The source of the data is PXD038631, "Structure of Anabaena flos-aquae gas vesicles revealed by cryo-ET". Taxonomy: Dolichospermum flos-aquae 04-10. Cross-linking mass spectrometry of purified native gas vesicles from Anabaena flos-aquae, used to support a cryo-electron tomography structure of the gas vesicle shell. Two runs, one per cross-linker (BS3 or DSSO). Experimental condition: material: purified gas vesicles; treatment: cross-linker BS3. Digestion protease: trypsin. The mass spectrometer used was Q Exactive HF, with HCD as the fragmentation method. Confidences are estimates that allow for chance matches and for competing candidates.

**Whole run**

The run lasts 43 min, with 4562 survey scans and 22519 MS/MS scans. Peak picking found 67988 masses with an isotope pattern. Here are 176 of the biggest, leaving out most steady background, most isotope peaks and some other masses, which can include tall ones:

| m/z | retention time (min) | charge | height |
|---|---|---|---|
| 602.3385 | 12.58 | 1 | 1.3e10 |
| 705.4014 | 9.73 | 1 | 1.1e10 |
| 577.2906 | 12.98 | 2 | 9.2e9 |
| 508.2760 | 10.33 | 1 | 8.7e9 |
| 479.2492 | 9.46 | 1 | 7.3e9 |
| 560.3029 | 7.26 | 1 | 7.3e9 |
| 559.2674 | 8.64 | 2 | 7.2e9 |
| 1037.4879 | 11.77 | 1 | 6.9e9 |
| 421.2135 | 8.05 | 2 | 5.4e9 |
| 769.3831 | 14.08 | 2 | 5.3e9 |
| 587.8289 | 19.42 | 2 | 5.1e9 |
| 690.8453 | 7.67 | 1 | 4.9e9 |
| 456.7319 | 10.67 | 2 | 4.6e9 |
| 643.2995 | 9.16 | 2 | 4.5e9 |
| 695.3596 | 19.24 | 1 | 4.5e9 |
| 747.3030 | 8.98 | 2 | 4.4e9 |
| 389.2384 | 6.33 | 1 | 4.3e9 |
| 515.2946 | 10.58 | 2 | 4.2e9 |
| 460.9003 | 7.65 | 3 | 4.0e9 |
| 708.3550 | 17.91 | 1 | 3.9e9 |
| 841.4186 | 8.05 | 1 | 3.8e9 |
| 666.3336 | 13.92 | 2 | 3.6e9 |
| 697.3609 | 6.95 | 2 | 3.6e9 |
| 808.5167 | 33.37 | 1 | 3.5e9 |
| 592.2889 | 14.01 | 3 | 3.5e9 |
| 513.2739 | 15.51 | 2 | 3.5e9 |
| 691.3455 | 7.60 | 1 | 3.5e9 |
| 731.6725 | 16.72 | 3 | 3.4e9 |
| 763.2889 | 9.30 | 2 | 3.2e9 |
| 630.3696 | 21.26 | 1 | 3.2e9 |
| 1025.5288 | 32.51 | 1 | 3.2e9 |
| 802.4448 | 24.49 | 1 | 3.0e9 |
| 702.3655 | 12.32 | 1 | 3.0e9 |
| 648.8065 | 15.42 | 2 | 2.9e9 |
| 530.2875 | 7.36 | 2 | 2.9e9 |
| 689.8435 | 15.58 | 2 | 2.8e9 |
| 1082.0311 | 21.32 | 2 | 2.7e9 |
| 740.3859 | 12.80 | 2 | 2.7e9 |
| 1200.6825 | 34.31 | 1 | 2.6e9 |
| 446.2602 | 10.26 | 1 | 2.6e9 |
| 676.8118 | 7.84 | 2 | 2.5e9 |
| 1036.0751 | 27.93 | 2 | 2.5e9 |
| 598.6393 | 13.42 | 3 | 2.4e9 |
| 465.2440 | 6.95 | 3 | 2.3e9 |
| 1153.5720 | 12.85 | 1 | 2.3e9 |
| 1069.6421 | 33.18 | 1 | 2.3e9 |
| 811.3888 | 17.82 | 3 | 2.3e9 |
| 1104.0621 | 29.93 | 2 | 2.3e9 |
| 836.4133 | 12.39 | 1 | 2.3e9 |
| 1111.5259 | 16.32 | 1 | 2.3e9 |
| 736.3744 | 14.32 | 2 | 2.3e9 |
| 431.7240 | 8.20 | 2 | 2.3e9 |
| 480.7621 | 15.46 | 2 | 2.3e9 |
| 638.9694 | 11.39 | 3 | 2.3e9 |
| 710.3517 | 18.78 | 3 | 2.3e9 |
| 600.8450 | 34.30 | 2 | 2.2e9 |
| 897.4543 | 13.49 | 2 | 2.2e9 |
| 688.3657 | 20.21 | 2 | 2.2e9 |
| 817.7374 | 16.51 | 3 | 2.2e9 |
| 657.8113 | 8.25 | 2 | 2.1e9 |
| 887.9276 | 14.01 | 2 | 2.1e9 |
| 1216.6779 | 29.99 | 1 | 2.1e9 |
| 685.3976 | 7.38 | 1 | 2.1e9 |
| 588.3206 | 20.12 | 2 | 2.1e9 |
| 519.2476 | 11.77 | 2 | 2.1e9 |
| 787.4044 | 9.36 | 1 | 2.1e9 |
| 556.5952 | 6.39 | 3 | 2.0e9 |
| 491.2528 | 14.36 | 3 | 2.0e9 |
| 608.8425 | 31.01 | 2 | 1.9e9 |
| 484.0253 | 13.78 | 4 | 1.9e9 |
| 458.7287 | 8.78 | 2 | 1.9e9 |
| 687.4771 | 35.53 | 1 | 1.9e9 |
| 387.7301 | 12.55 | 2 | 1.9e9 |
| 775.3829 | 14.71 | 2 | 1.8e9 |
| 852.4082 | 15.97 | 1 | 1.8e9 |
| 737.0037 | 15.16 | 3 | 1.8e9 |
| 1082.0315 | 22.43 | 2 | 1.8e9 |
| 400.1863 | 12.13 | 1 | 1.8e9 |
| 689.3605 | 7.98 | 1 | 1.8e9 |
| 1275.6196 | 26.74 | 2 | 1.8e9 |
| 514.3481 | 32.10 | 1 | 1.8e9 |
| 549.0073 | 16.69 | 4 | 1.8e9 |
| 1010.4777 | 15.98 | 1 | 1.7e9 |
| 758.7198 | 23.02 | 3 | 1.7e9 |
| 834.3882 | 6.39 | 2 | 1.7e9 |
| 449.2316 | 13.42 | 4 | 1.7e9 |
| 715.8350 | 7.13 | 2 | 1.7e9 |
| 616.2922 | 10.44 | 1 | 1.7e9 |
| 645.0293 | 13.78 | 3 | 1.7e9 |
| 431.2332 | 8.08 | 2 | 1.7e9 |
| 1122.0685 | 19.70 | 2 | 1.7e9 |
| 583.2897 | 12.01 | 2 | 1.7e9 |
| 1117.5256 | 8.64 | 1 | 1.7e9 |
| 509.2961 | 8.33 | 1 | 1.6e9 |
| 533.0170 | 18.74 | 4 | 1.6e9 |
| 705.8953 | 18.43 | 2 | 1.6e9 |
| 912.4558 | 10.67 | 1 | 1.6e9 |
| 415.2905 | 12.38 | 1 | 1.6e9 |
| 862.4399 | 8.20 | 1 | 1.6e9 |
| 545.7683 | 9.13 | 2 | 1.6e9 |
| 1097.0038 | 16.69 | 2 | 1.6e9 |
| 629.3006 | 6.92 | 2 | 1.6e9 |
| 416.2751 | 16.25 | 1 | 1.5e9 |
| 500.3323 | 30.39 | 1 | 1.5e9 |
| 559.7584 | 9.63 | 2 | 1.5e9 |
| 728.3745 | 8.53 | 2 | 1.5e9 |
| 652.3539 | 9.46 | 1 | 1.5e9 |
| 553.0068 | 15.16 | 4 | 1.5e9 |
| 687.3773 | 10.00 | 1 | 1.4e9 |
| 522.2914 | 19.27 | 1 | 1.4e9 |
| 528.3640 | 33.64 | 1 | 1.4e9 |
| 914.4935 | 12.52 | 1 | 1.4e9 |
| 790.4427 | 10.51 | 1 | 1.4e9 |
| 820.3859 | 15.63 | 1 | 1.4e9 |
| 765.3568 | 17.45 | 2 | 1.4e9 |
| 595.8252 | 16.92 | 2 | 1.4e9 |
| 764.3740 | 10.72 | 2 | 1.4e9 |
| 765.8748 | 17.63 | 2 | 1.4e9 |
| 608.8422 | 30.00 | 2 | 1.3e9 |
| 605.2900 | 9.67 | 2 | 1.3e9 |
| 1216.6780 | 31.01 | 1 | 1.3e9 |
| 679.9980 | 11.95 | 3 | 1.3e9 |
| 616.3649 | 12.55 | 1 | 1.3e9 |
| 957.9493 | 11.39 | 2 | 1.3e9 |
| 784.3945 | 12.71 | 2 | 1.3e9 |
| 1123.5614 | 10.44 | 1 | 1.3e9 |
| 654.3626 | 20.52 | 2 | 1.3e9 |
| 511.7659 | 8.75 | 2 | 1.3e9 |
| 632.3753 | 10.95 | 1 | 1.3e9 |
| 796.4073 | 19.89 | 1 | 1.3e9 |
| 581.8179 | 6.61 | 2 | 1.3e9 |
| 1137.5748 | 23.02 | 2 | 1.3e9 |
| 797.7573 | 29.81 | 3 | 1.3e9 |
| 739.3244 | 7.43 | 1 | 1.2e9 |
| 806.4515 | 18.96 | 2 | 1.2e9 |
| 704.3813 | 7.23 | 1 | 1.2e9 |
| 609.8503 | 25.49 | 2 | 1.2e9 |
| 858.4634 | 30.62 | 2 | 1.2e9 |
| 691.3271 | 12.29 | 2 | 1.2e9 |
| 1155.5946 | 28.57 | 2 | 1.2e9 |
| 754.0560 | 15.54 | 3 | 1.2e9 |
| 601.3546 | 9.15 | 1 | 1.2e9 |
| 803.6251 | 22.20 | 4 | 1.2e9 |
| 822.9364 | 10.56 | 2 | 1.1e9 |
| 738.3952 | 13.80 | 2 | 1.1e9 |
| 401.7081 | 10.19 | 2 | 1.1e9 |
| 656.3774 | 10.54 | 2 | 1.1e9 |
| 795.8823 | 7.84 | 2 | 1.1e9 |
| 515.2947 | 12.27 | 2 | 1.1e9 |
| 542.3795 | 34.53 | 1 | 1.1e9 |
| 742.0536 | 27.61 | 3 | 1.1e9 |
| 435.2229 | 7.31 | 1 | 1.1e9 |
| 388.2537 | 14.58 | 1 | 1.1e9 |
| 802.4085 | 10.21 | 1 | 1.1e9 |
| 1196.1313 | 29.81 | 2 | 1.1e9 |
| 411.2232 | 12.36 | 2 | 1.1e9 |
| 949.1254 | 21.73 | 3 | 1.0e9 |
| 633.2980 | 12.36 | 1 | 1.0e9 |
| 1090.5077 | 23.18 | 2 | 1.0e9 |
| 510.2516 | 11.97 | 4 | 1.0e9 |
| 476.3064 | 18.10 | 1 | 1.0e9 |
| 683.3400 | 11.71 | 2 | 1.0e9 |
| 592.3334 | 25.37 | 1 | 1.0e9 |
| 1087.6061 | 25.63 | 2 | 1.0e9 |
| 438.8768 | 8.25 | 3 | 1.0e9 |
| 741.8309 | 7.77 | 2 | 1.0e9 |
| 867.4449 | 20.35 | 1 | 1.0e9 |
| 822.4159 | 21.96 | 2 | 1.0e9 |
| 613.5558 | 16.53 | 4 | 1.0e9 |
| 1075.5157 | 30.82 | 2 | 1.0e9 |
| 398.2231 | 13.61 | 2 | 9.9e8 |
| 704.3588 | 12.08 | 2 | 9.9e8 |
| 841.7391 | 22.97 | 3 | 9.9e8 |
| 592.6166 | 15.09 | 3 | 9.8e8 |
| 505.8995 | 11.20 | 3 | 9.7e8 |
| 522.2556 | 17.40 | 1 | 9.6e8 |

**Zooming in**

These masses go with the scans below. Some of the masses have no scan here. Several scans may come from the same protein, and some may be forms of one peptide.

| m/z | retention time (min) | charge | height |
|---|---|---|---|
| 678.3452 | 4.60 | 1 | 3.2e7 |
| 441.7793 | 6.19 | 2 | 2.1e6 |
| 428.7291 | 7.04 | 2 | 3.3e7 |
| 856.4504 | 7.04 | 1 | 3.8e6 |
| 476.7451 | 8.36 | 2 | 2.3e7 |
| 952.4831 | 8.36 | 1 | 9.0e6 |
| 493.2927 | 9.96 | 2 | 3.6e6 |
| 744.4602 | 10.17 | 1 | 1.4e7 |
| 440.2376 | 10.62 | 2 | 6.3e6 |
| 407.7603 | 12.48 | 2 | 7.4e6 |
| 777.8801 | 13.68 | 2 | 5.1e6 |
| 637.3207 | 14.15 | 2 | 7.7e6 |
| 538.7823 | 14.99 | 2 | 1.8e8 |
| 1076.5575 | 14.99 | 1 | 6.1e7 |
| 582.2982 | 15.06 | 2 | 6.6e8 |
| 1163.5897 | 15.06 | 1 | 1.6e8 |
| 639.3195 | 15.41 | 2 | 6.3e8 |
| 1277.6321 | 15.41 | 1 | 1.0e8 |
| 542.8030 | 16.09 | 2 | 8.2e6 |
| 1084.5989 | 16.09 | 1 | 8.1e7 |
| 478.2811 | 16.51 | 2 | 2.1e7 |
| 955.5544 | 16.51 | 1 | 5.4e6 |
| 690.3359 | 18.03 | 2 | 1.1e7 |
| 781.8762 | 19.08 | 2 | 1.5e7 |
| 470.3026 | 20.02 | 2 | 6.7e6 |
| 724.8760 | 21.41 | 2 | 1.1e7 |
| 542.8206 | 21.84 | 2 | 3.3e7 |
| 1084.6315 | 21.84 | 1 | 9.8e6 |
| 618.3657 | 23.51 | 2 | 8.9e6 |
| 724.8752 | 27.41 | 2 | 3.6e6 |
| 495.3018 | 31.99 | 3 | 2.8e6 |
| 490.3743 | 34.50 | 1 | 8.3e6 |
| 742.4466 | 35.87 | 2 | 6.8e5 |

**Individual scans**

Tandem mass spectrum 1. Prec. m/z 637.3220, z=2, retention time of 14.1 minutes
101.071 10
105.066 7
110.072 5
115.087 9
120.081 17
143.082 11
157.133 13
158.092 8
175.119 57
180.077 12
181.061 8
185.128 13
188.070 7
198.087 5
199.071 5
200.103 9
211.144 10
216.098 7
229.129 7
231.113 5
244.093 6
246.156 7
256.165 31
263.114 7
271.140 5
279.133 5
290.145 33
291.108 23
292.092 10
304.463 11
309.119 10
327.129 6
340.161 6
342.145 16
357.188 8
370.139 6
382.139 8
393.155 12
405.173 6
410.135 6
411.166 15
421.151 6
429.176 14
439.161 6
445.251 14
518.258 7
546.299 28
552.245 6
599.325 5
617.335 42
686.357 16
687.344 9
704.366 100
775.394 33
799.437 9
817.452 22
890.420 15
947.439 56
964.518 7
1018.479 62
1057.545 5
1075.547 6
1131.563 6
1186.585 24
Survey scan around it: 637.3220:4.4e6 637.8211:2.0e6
Interpretation: AAIAGDASVLDDR
Probability: 99%
Other possibilities: none in contention
Fragment matches: 115.087 [a2], 143.082 [b2], 157.133 [AI-28 internal], 158.092 [y1-17], 175.119 [y1], 185.128 [AI internal], 244.093 [AGD internal], 256.165 [b3], 290.145 [y2], 405.173 [y3], 518.258 [y4], 775.394 [y7], 890.420 [y8], 947.439 [y9], 1018.479 [y10], 1131.563 [y11]

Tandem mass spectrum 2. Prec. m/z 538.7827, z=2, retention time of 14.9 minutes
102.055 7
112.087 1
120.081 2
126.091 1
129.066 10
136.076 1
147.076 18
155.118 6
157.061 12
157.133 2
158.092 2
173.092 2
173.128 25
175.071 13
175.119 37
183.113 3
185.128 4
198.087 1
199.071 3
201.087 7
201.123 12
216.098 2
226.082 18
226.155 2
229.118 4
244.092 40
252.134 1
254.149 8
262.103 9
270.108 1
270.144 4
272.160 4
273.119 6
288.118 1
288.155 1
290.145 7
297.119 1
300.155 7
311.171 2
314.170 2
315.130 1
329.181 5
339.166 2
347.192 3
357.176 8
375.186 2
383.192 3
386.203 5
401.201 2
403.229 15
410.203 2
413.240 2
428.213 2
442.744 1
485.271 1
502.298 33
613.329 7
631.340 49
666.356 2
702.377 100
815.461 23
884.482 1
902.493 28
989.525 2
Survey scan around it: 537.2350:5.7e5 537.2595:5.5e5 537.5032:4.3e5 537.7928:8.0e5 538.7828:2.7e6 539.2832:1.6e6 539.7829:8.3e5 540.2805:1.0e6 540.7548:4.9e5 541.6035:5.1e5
Interpretation: SSSLAEVIDR
Probability: 99%
Other possibilities: none in contention
Fragment matches: 102.055 [Imm-E], 112.087 [Imm-R-17], 147.076 [a2], 157.061 [b2-18], 157.133 [LA-28 internal], 158.092 [y1-17], 173.092 [AE-28 internal], 173.128 [SL-28 internal], 175.071 [b2], 175.119 [y1], 183.113 [SL-18 internal], 185.128 [LA internal], 201.087 [AE internal], 201.123 [SL internal], 229.118 [EV internal], 244.092 [b3-18], 254.149 [SLA-18 internal], 262.103 [b3], 270.144 [SSL-18 internal], 272.160 [SLA internal], 273.119 [y2-17], 288.155 [SSL internal], 290.145 [y2], 300.155 [AEV internal], 314.170 [LAE internal], 347.192 [a4], 357.176 [b4-18], 375.186 [b4], 386.203 [y3-17], 401.201 [SLAE internal], 403.229 [y3], 413.240 [LAEV internal], 428.213 [b5-18], 442.744 [y8-18^2], 485.271 [y4-17], 502.298 [y4], 613.329 [y5-18], 631.340 [y5], 702.377 [y6], 815.461 [y7], 884.482 [y8-18], 902.493 [y8], 989.525 [y9]

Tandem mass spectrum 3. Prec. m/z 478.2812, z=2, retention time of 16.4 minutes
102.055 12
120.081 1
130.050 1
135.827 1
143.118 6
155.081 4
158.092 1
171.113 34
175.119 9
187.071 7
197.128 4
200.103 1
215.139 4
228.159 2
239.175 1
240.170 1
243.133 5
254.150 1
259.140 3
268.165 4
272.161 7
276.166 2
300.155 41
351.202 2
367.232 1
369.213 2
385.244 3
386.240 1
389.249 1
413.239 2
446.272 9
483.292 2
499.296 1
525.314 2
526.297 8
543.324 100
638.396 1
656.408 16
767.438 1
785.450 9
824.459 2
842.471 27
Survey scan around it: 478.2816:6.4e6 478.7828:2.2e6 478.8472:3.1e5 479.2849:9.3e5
Interpretation: LGELPGLTR
Probability: 99%
Other possibilities: none in contention
Fragment matches: 102.055 [Imm-E], 143.118 [a2], 155.081 [PG internal], 158.092 [y1-17], 171.113 [b2], 175.119 [y1], 187.071 [GE internal], 197.128 [LT-18 internal], 215.139 [LT internal], 243.133 [EL internal], 254.150 [GLT-18 internal], 259.140 [y2-17], 268.165 [LPG internal], 272.161 [GLT internal], 276.166 [y2], 300.155 [b3], 369.213 [PGLT internal], 385.244 [a4], 389.249 [y3], 413.239 [b4], 446.272 [y4], 525.314 [y5-18], 526.297 [y5-17], 543.324 [y5], 638.396 [y6-18], 656.408 [y6], 767.438 [y7-18], 785.450 [y7], 824.459 [y8-18], 842.471 [y8]

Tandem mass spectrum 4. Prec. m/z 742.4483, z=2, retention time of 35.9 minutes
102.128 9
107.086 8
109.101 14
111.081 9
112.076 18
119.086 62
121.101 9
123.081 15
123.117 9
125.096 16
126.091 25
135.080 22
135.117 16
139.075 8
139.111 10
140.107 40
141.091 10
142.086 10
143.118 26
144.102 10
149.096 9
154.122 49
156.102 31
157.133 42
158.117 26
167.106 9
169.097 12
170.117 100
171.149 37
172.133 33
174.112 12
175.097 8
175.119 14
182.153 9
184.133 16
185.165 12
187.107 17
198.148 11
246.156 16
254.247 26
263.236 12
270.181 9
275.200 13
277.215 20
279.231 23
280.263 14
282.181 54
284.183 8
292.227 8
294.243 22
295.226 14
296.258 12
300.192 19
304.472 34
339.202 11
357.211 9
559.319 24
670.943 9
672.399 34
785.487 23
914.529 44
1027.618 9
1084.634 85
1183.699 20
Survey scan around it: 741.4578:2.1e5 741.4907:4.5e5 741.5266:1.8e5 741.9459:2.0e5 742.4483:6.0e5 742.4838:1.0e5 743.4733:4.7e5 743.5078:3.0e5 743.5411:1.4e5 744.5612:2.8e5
Interpretation: VSLVGIELLAIEAR selected as M+1
Probability: 99%
Other possibilities: none in contention
Fragment matches: 169.097 [b2-18], 175.119 [y1], 187.107 [b2], 246.156 [y2], 270.181 [LVG internal], 282.181 [b3-18], 300.192 [b3], 357.211 [SLVG internal], 559.319 [y5], 672.399 [y6], 785.487 [y7], 914.529 [y8], 1027.618 [y9], 1084.634 [y10], 1183.699 [y11]

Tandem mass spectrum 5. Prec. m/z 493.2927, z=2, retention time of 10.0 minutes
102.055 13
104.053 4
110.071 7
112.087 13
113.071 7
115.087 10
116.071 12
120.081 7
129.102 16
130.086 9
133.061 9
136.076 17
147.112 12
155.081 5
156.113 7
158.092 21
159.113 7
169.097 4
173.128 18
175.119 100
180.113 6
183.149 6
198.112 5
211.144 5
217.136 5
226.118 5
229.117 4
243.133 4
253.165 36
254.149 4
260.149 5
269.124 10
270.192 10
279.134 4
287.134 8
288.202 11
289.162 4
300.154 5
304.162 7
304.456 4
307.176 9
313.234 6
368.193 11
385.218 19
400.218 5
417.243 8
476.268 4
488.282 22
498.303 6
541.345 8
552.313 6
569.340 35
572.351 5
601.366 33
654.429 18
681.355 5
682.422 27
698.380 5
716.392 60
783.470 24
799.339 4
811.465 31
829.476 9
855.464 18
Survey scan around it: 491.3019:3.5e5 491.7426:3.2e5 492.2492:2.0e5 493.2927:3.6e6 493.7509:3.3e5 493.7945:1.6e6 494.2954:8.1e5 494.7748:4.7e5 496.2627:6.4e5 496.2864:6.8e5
Interpretation: RIAEVLER
Probability: 95%
Other possibilities: none in contention
Fragment matches: 102.055 [Imm-E], 112.087 [Imm-R-17], 158.092 [y1-17], 175.119 [y1], 229.117 [EV internal], 243.133 [LE internal], 253.165 [b2-17], 270.192 [b2], 287.134 [y2-17], 300.154 [AEV internal], 304.162 [y2], 313.234 [a3], 400.218 [y3-17], 417.243 [y3], 498.303 [y4-18], 541.345 [a5], 552.313 [b5-17], 569.340 [b5], 654.429 [a6], 682.422 [b6], 698.380 [y6-18], 716.392 [y6], 783.470 [a7], 811.465 [b7], 829.476 [y7]

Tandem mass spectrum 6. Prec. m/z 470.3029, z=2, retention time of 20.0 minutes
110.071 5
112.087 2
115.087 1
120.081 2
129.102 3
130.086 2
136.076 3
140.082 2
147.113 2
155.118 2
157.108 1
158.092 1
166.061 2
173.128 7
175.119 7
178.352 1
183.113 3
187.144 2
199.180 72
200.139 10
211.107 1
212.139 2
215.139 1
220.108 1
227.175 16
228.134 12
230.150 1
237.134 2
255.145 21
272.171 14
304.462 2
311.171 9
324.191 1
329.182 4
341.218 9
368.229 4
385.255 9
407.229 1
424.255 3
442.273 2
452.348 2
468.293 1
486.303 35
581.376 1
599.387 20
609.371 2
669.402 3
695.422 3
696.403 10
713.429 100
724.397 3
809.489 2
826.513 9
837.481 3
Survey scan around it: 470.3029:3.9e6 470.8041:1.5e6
Interpretation: LINLTLPR
Probability: 99%
Other possibilities: none in contention
Fragment matches: 112.087 [Imm-R-17], 157.108 [y1-18], 158.092 [y1-17], 175.119 [y1], 187.144 [LT-28 internal], 199.180 [a2], 200.139 [IN-28 internal], 215.139 [LT internal], 227.175 [b2], 228.134 [IN internal], 255.145 [y2-17], 272.171 [y2], 311.171 [NLT-18 internal], 324.191 [b3-17], 329.182 [NLT internal], 341.218 [b3], 368.229 [y3-17], 385.255 [y3], 468.293 [y4-18], 486.303 [y4], 581.376 [y5-18], 599.387 [y5], 695.422 [y6-18], 696.403 [y6-17], 713.429 [y6], 809.489 [y7-17], 826.513 [y7]

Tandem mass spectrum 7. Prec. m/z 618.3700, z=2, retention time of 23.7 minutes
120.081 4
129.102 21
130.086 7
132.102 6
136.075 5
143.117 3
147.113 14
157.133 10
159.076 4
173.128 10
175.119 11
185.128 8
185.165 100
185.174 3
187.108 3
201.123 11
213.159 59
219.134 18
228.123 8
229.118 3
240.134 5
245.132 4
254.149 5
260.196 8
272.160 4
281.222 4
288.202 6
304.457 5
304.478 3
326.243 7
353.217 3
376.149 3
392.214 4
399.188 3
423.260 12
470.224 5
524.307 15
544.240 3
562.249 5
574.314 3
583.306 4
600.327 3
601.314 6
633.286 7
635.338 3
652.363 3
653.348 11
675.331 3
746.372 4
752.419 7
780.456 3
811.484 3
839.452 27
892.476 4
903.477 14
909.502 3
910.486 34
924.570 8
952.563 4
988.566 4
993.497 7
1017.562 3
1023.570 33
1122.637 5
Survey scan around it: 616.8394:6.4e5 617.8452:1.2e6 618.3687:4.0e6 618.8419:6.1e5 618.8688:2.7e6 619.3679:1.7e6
Interpretation: IVIASVETYLK
Probability: 90%
Other possibilities: none in contention
Fragment matches: 129.102 [y1-18], 130.086 [y1-17], 136.075 [Imm-Y], 147.113 [y1], 157.133 [IA-28 internal], 159.076 [AS internal], 185.128 [IA internal], 185.165 [a2], 187.108 [SV internal], 201.123 [VE-28 internal], 213.159 [b2], 229.118 [VE internal], 254.149 [IAS-18 internal], 260.196 [y2], 272.160 [IAS internal], 326.243 [b3], 423.260 [y3], 524.307 [y4], 635.338 [y5-18], 653.348 [y5], 752.419 [y6], 839.452 [y7], 892.476 [y8-18], 910.486 [y8], 1023.570 [y9], 1122.637 [y10]

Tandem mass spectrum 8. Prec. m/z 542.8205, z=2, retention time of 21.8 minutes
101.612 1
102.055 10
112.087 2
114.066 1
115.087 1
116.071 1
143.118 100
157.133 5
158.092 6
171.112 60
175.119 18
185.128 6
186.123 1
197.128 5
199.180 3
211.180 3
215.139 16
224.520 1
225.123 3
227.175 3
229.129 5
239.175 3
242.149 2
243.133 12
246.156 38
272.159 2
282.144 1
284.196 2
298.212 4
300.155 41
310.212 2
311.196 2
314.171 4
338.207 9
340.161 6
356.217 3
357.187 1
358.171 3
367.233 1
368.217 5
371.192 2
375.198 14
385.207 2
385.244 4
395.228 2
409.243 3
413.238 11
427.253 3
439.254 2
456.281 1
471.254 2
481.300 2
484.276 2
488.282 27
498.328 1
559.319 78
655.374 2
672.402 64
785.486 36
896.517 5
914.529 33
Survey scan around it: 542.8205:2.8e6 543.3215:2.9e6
Interpretation: GIELLAIEAR
Probability: 99%
Other possibilities: none in contention
Fragment matches: 102.055 [Imm-E], 112.087 [Imm-R-17], 143.118 [a2], 157.133 [LA-28 internal], 158.092 [y1-17], 171.112 [b2], 175.119 [y1], 185.128 [LA internal], 199.180 [LL-28 internal], 215.139 [IE-28 internal], 225.123 [IE-18 internal], 227.175 [LL internal], 229.129 [y2-17], 243.133 [IE internal], 246.156 [y2], 272.159 [a3], 282.144 [b3-18], 298.212 [LLA internal], 300.155 [b3], 314.171 [AIE internal], 338.207 [IEL-18 internal], 356.217 [IEL internal], 357.187 [y3-18], 358.171 [y3-17], 375.198 [y3], 385.207 [AIEA internal], 385.244 [a4], 395.228 [b4-18], 413.238 [b4], 427.253 [ELLA internal], 471.254 [y4-17], 488.282 [y4], 559.319 [y5], 655.374 [y6-17], 672.402 [y6], 785.486 [y7], 896.517 [y8-18], 914.529 [y8]

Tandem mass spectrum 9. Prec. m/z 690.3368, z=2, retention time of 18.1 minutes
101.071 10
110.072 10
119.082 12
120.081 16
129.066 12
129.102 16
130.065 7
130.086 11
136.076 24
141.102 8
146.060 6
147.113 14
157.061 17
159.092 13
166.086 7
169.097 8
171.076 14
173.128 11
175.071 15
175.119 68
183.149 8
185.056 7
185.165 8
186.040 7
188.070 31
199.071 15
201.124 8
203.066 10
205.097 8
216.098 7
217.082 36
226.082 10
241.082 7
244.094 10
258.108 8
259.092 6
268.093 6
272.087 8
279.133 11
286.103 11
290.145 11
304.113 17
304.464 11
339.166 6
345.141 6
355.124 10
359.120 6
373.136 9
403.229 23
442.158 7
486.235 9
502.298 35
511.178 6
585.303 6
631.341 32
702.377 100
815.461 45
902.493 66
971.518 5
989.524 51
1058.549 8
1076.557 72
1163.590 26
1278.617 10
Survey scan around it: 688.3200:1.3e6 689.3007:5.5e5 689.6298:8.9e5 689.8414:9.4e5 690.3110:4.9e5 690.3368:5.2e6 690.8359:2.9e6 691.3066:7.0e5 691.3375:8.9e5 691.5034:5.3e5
Compared with scan 2, the neutral mass is about 303.11 Da heavier. The peaks in common include scan 2's y2, y3, y4, y5, y6, y7, y8 and y9.
Interpretation: TN(deam)SSSSLAEVIDR
Probability: 99%
Other possibilities: none in contention
Fragment matches: 157.061 [SS-18 internal], 173.128 [SL-28 internal], 175.071 [SS internal], 175.119 [y1], 185.056 [N(deam)S-18 internal], 199.071 [b2-18], 201.124 [SL internal], 203.066 [N(deam)S internal], 217.082 [b2], 286.103 [b3-18], 290.145 [y2], 304.113 [b3], 373.136 [b4-18], 403.229 [y3], 502.298 [y4], 631.341 [y5], 702.377 [y6], 815.461 [y7], 902.493 [y8], 971.518 [y9-18], 989.524 [y9], 1058.549 [y10-18], 1076.557 [y10], 1163.590 [y11], 1278.617 [y12]

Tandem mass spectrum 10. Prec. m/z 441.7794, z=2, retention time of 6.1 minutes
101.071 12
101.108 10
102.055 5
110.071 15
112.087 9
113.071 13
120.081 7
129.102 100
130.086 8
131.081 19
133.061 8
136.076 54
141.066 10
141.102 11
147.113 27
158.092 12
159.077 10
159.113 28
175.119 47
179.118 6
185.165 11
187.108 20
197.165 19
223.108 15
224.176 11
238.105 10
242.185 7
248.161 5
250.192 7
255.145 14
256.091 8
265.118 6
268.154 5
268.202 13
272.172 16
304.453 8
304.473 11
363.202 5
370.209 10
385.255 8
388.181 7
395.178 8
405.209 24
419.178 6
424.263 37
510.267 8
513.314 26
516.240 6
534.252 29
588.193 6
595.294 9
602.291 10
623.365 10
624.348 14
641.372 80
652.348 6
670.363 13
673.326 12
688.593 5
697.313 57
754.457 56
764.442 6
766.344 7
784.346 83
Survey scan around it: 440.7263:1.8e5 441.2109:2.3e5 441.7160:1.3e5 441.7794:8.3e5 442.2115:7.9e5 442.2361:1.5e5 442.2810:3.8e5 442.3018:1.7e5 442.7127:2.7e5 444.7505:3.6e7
Interpretation: KIQQLPR
Probability: 99%
Other possibilities: none in contention
Fragment matches: 101.071 [Imm-Q], 101.108 [a1], 112.087 [Imm-R-17], 158.092 [y1-17], 175.119 [y1], 224.176 [b2-18], 242.185 [b2], 255.145 [y2-17], 272.172 [y2], 370.209 [IQQ internal], 385.255 [y3], 513.314 [y4], 624.348 [y5-17], 641.372 [y5], 754.457 [y6]

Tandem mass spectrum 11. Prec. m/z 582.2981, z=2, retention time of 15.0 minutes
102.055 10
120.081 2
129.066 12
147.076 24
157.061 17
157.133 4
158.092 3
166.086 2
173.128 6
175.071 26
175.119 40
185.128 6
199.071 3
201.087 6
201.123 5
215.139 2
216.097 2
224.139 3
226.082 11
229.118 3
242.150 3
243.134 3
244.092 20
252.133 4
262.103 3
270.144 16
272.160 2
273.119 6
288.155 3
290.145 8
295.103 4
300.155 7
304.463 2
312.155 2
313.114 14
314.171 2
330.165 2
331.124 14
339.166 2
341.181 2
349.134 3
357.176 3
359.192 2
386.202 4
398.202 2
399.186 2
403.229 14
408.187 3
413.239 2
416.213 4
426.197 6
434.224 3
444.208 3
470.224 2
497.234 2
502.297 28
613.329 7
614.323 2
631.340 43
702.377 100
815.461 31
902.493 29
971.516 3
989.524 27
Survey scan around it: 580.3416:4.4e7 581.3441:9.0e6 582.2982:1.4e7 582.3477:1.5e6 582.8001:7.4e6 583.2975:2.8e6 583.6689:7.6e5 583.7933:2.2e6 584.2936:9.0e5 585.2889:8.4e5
Compared with scan 2, the neutral mass is about 87.03 Da heavier. Shared peaks include that scan's y2, y3, y4, y5, y6, y7, y8 and y9.
Interpretation: SSSSLAEVIDR
Probability: 99%
Other possibilities: none in contention
Fragment matches: 102.055 [Imm-E], 147.076 [a2], 157.061 [b2-18], 157.133 [LA-28 internal], 158.092 [y1-17], 173.128 [SL-28 internal], 175.071 [b2], 175.119 [y1], 185.128 [LA internal], 201.087 [AE internal], 201.123 [SL internal], 229.118 [EV internal], 244.092 [b3-18], 262.103 [b3], 270.144 [SSL-18 internal], 272.160 [SLA internal], 273.119 [y2-17], 288.155 [SSL internal], 290.145 [y2], 300.155 [AEV internal], 314.171 [LAE internal], 331.124 [b4-18], 349.134 [b4], 359.192 [SSLA internal], 386.202 [y3-17], 403.229 [y3], 413.239 [LAEV internal], 444.208 [b5-18], 502.297 [y4], 613.329 [y5-18], 631.340 [y5], 702.377 [y6], 815.461 [y7], 902.493 [y8], 971.516 [y9-18], 989.524 [y9]

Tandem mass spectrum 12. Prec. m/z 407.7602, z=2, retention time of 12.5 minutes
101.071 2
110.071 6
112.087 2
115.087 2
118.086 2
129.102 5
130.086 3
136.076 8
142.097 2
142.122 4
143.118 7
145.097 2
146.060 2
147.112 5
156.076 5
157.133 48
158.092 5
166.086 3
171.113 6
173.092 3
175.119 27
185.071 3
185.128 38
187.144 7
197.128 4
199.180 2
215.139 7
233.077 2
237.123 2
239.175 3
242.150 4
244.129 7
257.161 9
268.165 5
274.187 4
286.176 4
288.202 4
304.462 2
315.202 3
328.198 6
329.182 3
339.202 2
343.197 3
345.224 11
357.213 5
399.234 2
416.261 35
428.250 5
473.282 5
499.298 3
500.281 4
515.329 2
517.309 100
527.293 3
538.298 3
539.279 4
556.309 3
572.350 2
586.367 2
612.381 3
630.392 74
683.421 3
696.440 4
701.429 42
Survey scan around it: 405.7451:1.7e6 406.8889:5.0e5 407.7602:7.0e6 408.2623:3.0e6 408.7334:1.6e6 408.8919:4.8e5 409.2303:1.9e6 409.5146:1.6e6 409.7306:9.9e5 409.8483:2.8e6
Interpretation: LAITAAVR
Probability: 99%
Other possibilities: none in contention
Fragment matches: 112.087 [Imm-R-17], 143.118 [AV-28 internal], 145.097 [TA-28 internal], 157.133 [a2], 158.092 [y1-17], 171.113 [AV internal], 173.092 [TA internal], 175.119 [y1], 185.128 [b2], 187.144 [IT-28 internal], 197.128 [IT-18 internal], 215.139 [IT internal], 242.150 [AAV internal], 244.129 [TAA internal], 257.161 [y2-17], 268.165 [AIT-18 internal], 274.187 [y2], 286.176 [AIT internal], 328.198 [y3-17], 343.197 [TAAV internal], 345.224 [y3], 357.213 [AITA internal], 399.234 [y4-17], 416.261 [y4], 499.298 [y5-18], 500.281 [y5-17], 517.309 [y5], 612.381 [y6-18], 630.392 [y6], 683.421 [y7-18], 701.429 [y7]

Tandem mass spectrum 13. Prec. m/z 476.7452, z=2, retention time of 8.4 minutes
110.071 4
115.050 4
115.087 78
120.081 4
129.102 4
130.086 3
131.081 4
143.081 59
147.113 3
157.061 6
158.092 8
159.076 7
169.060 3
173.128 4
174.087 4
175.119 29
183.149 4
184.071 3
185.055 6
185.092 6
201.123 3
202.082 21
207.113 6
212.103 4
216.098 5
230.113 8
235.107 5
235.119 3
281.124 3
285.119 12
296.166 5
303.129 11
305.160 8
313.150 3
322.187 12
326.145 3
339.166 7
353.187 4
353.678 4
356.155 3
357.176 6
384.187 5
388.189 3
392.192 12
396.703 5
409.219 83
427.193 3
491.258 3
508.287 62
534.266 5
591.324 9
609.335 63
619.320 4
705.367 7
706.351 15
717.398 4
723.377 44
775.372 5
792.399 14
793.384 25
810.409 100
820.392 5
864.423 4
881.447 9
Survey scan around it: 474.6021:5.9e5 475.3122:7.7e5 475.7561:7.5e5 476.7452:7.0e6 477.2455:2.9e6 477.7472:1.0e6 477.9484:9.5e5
Interpretation: AASNTVSFR
Probability: 99%
Other possibilities: none in contention
Fragment matches: 115.087 [a2], 120.081 [Imm-F], 131.081 [AS-28 internal], 143.081 [b2], 158.092 [y1-17], 159.076 [AS internal], 173.128 [TV-28 internal], 174.087 [SN-28 internal], 175.119 [y1], 184.071 [SN-18 internal], 201.123 [TV internal], 202.082 [SN internal], 207.113 [SF-28 internal], 212.103 [b3-18], 216.098 [NT internal], 230.113 [b3], 235.107 [SF internal], 285.119 [SNT-18 internal], 296.166 [y5-18^2], 303.129 [SNT internal], 305.160 [y2-17], 322.187 [y2], 326.145 [b4-18], 353.187 [y6-18^2], 353.678 [y6-17^2], 392.192 [y3-17], 396.703 [y7-18^2], 409.219 [y3], 427.193 [b5-18], 491.258 [y4-17], 508.287 [y4], 591.324 [y5-18], 609.335 [y5], 705.367 [y6-18], 706.351 [y6-17], 723.377 [y6], 792.399 [y7-18], 793.384 [y7-17], 810.409 [y7], 864.423 [y8-17], 881.447 [y8]

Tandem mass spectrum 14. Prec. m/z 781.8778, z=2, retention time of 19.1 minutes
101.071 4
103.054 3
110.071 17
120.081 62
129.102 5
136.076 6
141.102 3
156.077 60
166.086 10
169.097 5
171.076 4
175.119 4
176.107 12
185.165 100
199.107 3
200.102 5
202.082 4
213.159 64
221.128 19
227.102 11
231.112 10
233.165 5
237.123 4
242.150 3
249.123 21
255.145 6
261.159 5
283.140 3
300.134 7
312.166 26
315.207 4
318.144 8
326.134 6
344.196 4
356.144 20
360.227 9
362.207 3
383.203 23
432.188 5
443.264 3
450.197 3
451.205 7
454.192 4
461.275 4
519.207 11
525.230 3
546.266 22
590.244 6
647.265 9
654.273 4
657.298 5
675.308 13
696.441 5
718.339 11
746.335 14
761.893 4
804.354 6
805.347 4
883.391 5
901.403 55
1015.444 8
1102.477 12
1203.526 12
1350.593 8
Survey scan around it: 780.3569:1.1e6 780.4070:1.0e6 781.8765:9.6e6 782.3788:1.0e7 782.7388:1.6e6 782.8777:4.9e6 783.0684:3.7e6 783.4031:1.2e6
Interpretation: VIFTSNPEEYAGVH
Probability: 99%
Other possibilities: none in contention
Fragment matches: 110.071 [Imm-H], 120.081 [Imm-F], 136.076 [Imm-Y], 156.077 [y1], 185.165 [a2], 199.107 [PE-28 internal], 202.082 [SN internal], 213.159 [b2], 221.128 [FT-28 internal], 227.102 [PE internal], 231.112 [FT-18 internal], 233.165 [IF-28 internal], 249.123 [FT internal], 255.145 [y2], 261.159 [IF internal], 312.166 [y3], 344.196 [IFT-18 internal], 356.144 [PEE internal], 360.227 [b3], 362.207 [IFT internal], 383.203 [y4], 443.264 [b4-18], 450.197 [FTSN internal], 451.205 [y8^2], 461.275 [b4], 519.207 [PEEY internal], 546.266 [y5], 590.244 [PEEYA internal], 647.265 [PEEYAG internal], 657.298 [y6-18], 675.308 [y6], 804.354 [y7], 883.391 [y8-18], 901.403 [y8], 1015.444 [y9], 1102.477 [y10], 1203.526 [y11], 1350.593 [y12]

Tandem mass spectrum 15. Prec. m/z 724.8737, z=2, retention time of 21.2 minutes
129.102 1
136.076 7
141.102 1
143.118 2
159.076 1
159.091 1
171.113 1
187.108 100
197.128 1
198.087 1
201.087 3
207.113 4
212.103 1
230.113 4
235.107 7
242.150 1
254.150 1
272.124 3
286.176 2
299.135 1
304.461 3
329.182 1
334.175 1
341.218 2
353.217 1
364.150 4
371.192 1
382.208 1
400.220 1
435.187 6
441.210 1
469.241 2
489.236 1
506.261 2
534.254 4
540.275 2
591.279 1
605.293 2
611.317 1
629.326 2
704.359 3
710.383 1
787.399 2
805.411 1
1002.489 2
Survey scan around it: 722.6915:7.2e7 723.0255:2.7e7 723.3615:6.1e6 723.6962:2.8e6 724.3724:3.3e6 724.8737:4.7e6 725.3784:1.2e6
Interpretation: YAEAVGLTQSAAVPA selected as M+1
Probability: 99%
Other possibilities: none in contention
Fragment matches: 136.076 [Imm-Y], 143.118 [AV-28 internal], 159.076 [SA internal], 171.113 [AV internal], 187.108 [y2], 197.128 [VP internal], 201.087 [AE internal], 207.113 [a2], 212.103 [TQ-18 internal], 230.113 [TQ internal], 235.107 [b2], 242.150 [AAV internal], 272.124 [AEA internal], 286.176 [y3], 329.182 [SAAV internal], 341.218 [AVGL internal], 364.150 [b3], 371.192 [AEAV internal], 400.220 [GLTQ internal], 435.187 [b4], 506.261 [a5], 534.254 [b5], 591.279 [b6], 704.359 [b7], 787.399 [b8-18], 805.411 [b8], 1002.489 [b10-18]

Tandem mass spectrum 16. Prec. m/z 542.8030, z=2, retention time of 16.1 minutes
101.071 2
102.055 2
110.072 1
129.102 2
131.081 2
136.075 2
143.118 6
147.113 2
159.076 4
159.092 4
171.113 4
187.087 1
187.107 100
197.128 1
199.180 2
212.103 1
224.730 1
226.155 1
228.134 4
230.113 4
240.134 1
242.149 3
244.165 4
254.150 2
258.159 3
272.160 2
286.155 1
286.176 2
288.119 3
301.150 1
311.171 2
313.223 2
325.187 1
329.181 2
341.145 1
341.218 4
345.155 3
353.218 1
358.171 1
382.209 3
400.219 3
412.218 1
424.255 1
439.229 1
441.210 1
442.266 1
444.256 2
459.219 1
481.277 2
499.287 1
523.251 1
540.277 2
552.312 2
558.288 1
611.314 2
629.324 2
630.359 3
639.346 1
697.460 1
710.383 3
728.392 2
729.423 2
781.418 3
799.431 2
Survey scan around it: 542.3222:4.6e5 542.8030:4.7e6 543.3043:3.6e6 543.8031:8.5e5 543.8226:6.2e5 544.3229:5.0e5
Interpretation: AVGLTQSAAVPA
Probability: 99%
Other possibilities: none in contention
Fragment matches: 101.071 [Imm-Q], 131.081 [SA-28 internal], 143.118 [a2], 159.076 [SA internal], 171.113 [b2], 187.107 [y2], 197.128 [VP internal], 212.103 [TQ-18 internal], 228.134 [b3], 230.113 [TQ internal], 242.149 [AAV internal], 254.150 [GLT-18 internal], 272.160 [GLT internal], 286.176 [y3], 313.223 [a4], 329.181 [SAAV internal], 341.218 [b4], 358.171 [QSAA internal], 400.219 [GLTQ internal], 424.255 [b5-18], 442.266 [b5], 552.312 [b6-18], 639.346 [b7-18], 710.383 [b8-18], 728.392 [b8], 781.418 [b9-18], 799.431 [b9]

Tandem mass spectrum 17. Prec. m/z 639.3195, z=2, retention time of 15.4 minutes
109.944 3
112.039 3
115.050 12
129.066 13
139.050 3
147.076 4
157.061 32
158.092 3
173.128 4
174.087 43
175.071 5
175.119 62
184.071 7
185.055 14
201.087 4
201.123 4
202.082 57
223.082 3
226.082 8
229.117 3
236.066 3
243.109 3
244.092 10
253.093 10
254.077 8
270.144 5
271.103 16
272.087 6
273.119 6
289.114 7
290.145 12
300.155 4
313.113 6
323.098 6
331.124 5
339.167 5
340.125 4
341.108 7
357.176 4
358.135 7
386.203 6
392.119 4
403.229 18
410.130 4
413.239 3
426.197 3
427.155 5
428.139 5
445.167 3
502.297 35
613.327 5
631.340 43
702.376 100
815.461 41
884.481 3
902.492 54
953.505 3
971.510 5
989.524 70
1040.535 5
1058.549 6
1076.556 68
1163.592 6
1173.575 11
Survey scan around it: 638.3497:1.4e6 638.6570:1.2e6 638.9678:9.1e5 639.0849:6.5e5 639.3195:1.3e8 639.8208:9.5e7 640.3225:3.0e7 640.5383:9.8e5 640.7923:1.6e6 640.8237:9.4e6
Relative to scan 11, the neutral mass is about 114.04 Da heavier. Shared peaks include scan 11's y2, y3, y4, y5, y6, y7, y8 and y9. Moved by the same mass: scan 11's b2 to 289.114 (b3 here).
Interpretation: NSSSSLAEVIDR
Probability: 99%
Other possibilities: none in contention
Fragment matches: 147.076 [SS-28 internal], 157.061 [SS-18 internal], 158.092 [y1-17], 173.128 [SL-28 internal], 174.087 [a2], 175.071 [SS internal], 175.119 [y1], 184.071 [b2-18], 185.055 [b2-17], 201.087 [AE internal], 201.123 [SL internal], 202.082 [b2], 229.117 [EV internal], 271.103 [b3-18], 272.087 [b3-17], 273.119 [y2-17], 289.114 [b3], 290.145 [y2], 300.155 [AEV internal], 358.135 [b4-18], 386.203 [y3-17], 403.229 [y3], 413.239 [LAEV internal], 445.167 [b5-18], 502.297 [y4], 613.327 [y5-18], 631.340 [y5], 702.376 [y6], 815.461 [y7], 884.481 [y8-18], 902.492 [y8], 971.510 [y9-18], 989.524 [y9], 1058.549 [y10-18], 1076.556 [y10], 1163.592 [y11]

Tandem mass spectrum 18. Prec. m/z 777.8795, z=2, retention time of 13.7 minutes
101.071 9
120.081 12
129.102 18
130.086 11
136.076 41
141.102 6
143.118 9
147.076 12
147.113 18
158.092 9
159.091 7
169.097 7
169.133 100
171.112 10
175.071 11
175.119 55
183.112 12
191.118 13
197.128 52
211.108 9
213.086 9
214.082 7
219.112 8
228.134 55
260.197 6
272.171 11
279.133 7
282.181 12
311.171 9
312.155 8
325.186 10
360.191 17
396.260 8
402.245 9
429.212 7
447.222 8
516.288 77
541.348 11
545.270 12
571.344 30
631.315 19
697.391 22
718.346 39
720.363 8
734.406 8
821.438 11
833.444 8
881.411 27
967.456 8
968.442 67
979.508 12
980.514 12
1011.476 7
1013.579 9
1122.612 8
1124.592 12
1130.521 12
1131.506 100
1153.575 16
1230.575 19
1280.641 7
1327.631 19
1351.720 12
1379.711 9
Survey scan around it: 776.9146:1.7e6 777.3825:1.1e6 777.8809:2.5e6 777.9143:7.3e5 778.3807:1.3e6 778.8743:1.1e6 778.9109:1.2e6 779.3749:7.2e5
Interpretation: LNPVYSYSN(deam)NVQR
Probability: 95%
Other possibilities: none in contention
Fragment matches: 101.071 [Imm-Q], 136.076 [Imm-Y], 158.092 [y1-17], 169.133 [PV-28 internal], 175.119 [y1], 197.128 [PV internal], 211.108 [b2-17], 228.134 [b2], 311.171 [NPV internal], 325.186 [b3], 360.191 [PVY internal], 402.245 [y3], 447.222 [PVYS internal], 516.288 [y4], 631.315 [y5], 718.346 [y6], 881.411 [y7], 968.442 [y8], 1131.506 [y9], 1230.575 [y10], 1327.631 [y11]

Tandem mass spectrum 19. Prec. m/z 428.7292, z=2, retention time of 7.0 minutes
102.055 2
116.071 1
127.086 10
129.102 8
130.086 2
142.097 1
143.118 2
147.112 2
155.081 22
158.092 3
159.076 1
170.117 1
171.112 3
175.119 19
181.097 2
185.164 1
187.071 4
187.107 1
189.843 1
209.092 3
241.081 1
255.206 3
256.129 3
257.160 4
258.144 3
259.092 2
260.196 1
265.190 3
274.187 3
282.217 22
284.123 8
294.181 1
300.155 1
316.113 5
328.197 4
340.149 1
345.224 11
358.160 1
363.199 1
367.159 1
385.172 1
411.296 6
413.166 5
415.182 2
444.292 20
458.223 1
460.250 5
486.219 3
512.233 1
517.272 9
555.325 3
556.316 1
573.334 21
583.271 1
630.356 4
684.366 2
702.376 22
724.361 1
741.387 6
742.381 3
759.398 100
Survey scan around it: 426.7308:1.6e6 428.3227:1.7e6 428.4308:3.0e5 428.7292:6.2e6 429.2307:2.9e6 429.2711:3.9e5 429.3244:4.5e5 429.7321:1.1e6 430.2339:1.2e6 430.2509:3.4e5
Interpretation: PGEEVAVR
Probability: 99%
Other possibilities: none in contention
Fragment matches: 102.055 [Imm-E], 127.086 [a2], 143.118 [VA-28 internal], 155.081 [b2], 158.092 [y1-17], 159.076 [GE-28 internal], 171.112 [VA internal], 175.119 [y1], 187.071 [GE internal], 241.081 [EE-18 internal], 256.129 [a3], 257.160 [y2-17], 259.092 [EE internal], 274.187 [y2], 284.123 [b3], 300.155 [EVA internal], 316.113 [GEE internal], 328.197 [y3-17], 340.149 [EEV-18 internal], 345.224 [y3], 358.160 [EEV internal], 385.172 [a4], 413.166 [b4], 415.182 [GEEV internal], 444.292 [y4], 512.233 [b5], 555.325 [y5-18], 573.334 [y5], 583.271 [b6], 684.366 [y6-18], 702.376 [y6], 741.387 [y7-18], 759.398 [y7]

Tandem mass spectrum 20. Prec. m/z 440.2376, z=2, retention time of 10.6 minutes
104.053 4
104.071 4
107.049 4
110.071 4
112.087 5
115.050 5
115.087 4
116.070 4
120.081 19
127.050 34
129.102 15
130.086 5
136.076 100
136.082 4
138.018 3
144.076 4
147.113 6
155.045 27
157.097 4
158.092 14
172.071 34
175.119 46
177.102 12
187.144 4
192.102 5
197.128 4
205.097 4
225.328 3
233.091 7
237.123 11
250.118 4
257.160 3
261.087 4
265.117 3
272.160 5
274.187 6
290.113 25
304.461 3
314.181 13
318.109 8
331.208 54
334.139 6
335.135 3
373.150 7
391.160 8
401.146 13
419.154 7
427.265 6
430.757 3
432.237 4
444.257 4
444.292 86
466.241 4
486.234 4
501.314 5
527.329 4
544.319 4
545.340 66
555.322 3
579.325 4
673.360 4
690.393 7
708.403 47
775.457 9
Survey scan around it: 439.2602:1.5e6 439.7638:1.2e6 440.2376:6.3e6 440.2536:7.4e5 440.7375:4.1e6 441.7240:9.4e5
Interpretation: GNYTLGVR
Probability: 99%
Other possibilities: none in contention
Fragment matches: 112.087 [Imm-R-17], 129.102 [GV-28 internal], 136.076 [Imm-Y], 144.076 [a2], 155.045 [b2-17], 157.097 [GV internal], 158.092 [y1-17], 172.071 [b2], 175.119 [y1], 237.123 [YT-28 internal], 257.160 [y2-17], 265.117 [YT internal], 272.160 [TLG internal], 274.187 [y2], 314.181 [y3-17], 318.109 [b3-17], 331.208 [y3], 335.135 [b3], 419.154 [b4-17], 427.265 [y4-17], 444.292 [y4], 527.329 [y5-18], 545.340 [y5], 690.393 [y6-18], 708.403 [y6]

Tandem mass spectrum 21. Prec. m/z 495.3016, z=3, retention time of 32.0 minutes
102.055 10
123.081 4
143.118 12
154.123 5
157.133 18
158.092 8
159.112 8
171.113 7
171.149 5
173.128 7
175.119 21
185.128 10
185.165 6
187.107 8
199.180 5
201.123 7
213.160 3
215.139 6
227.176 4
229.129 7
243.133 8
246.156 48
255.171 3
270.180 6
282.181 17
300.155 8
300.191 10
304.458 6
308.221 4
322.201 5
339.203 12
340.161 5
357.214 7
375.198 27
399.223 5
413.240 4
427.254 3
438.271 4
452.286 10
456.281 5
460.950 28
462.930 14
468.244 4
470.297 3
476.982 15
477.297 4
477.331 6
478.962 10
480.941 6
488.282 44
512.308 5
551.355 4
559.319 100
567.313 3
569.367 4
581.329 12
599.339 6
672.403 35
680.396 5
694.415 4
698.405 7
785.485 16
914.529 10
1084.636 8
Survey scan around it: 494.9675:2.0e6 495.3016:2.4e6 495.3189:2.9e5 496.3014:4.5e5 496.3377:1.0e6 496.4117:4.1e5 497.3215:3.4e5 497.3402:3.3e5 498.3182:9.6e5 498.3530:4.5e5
Interpretation: VSLVGIELLAIEAR selected as M+1
Probability: 99%
Other possibilities: none in contention
Fragment matches: 102.055 [Imm-E], 143.118 [GI-28 internal], 157.133 [LA-28 internal], 158.092 [y1-17], 159.112 [a2], 171.113 [GI internal], 173.128 [SL-28 internal], 175.119 [y1], 185.128 [LA internal], 185.165 [LV-28 internal], 187.107 [b2], 199.180 [LL-28 internal], 201.123 [SL internal], 213.160 [LV internal], 215.139 [IE-28 internal], 227.176 [LL internal], 229.129 [y2-17], 243.133 [IE internal], 246.156 [y2], 270.180 [LVG internal], 282.181 [b3-18], 300.155 [GIE internal], 300.191 [b3], 357.214 [SLVG internal], 375.198 [y3], 399.223 [VGIE internal], 413.240 [GIEL internal], 427.254 [ELLA internal], 438.271 [b5-18], 456.281 [b5], 488.282 [y4], 551.355 [b6-18], 559.319 [y5], 569.367 [b6], 672.403 [y6], 680.396 [b7-18], 698.405 [b7], 785.485 [y7], 914.529 [y8], 1084.636 [y10]

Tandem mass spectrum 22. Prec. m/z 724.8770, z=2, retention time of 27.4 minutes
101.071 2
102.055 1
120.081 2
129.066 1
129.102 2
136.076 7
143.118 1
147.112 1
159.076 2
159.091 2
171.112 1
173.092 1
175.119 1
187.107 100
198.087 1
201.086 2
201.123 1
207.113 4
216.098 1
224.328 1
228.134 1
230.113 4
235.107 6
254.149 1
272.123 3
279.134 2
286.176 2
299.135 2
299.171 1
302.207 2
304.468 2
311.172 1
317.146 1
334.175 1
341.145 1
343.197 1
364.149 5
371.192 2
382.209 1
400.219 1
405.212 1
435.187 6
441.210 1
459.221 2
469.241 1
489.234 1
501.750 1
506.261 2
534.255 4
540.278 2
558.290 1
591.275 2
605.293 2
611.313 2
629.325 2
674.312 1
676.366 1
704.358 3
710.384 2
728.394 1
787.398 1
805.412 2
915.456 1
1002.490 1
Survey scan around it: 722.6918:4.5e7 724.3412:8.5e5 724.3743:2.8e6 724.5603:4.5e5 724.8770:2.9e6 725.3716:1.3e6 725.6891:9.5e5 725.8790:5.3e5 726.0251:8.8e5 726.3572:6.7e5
Interpretation: YAEAVGLTQSAAVPA selected as M+1
Probability: 99%
Other possibilities: none in contention
Fragment matches: 101.071 [Imm-Q], 102.055 [Imm-E], 136.076 [Imm-Y], 143.118 [AV-28 internal], 159.076 [SA internal], 171.112 [AV internal], 173.092 [AE-28 internal], 187.107 [y2], 198.087 [QS-18 internal], 201.086 [AE internal], 207.113 [a2], 216.098 [QS internal], 228.134 [AVG internal], 230.113 [TQ internal], 235.107 [b2], 272.123 [AEA internal], 286.176 [y3], 299.135 [TQS-18 internal], 317.146 [TQS internal], 343.197 [LTQ internal], 364.149 [b3], 371.192 [AEAV internal], 400.219 [GLTQ internal], 435.187 [b4], 506.261 [a5], 534.255 [b5], 591.275 [b6], 676.366 [a7], 704.358 [b7], 787.398 [b8-18], 805.412 [b8], 915.456 [b9-18], 1002.490 [b10-18]

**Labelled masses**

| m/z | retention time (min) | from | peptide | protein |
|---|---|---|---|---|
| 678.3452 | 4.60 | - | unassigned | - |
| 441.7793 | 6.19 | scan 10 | KIQQLPR | rpsN |
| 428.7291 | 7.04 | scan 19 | PGEEVAVR | rpsD |
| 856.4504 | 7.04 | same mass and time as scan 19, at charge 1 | PGEEVAVR | rpsD |
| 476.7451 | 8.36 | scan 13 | AASNTVSFR | SIMPL domain-containing protein (A0ACC7S1W4) |
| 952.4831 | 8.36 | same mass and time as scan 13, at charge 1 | AASNTVSFR | SIMPL domain-containing protein (A0ACC7S1W4) |
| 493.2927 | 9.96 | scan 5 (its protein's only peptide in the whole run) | RIAEVLER | N-acetylmuramoyl-L-alanine amidase (A0ACC7S0P8) (rests on one peptide) |
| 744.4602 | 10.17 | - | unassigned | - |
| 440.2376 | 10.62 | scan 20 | GNYTLGVR | rplE |
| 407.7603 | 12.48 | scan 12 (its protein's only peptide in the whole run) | LAITAAVR | fba (rests on one peptide) |
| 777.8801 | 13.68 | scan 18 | LNPVYSYSN(deam)NVQR | SIMPL domain-containing protein (A0ACC7S1W4) |
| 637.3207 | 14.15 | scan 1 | AAIAGDASVLDDR | Phycocyanin subunit beta (A0ACC7S0U7) |
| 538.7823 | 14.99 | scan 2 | SSSLAEVIDR | gvpA |
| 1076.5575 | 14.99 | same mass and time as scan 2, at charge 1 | SSSLAEVIDR | gvpA |
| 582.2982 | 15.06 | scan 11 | SSSSLAEVIDR | gvpA |
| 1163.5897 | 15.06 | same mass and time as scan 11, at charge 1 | SSSSLAEVIDR | gvpA |
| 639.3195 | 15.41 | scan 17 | NSSSSLAEVIDR | gvpA |
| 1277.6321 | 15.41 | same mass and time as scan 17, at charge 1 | NSSSSLAEVIDR | gvpA |
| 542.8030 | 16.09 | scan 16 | AVGLTQSAAVPA | gvpA |
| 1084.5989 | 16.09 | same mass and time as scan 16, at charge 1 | AVGLTQSAAVPA | gvpA |
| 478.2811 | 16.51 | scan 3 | LGELPGLTR | rpsD |
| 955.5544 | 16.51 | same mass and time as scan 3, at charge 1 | LGELPGLTR | rpsD |
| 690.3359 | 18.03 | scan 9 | TN(deam)SSSSLAEVIDR | gvpA |
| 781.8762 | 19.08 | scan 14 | VIFTSNPEEYAGVH | gvpN |
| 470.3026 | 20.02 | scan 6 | LINLTLPR | rplE |
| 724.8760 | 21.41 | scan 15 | YAEAVGLTQSAAVPA selected as M+1 | gvpA |
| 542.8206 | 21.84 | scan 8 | GIELLAIEAR | gvpA |
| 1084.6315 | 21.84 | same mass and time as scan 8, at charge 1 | GIELLAIEAR | gvpA |
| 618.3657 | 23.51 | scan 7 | IVIASVETYLK | gvpA |
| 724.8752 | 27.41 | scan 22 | YAEAVGLTQSAAVPA selected as M+1 | gvpA |
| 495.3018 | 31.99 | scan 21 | VSLVGIELLAIEAR selected as M+1 | gvpA |
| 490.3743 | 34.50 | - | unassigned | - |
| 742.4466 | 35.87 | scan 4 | VSLVGIELLAIEAR selected as M+1 | gvpA |

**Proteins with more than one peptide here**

- Scans 2, 4, 7, 8, 9, 11, 15, 16, 17, 21 and 22: 9 peptides of Gas vesicle structural protein GvpA (gvpA, A0ACC7S0I8). These scans cover residues 6-18 and 32-71 of its 71 residues.
- Scans 3 and 19: 2 peptides of 30S ribosomal protein S4 (rpsD, A0ACC7S7S7). These scans cover residues 15-23 and 133-140 of its 202 residues.
- Scans 6 and 20: 2 peptides of 50S ribosomal protein L5 (rplE, A0ACC7S3W1). These scans cover residues 105-112 and 128-135 of its 182 residues.
- Scans 13 and 18: 2 peptides of SIMPL domain-containing protein (FJR39_01670, A0ACC7S1W4). These scans cover residues 105-117 and 122-130 of its 246 residues.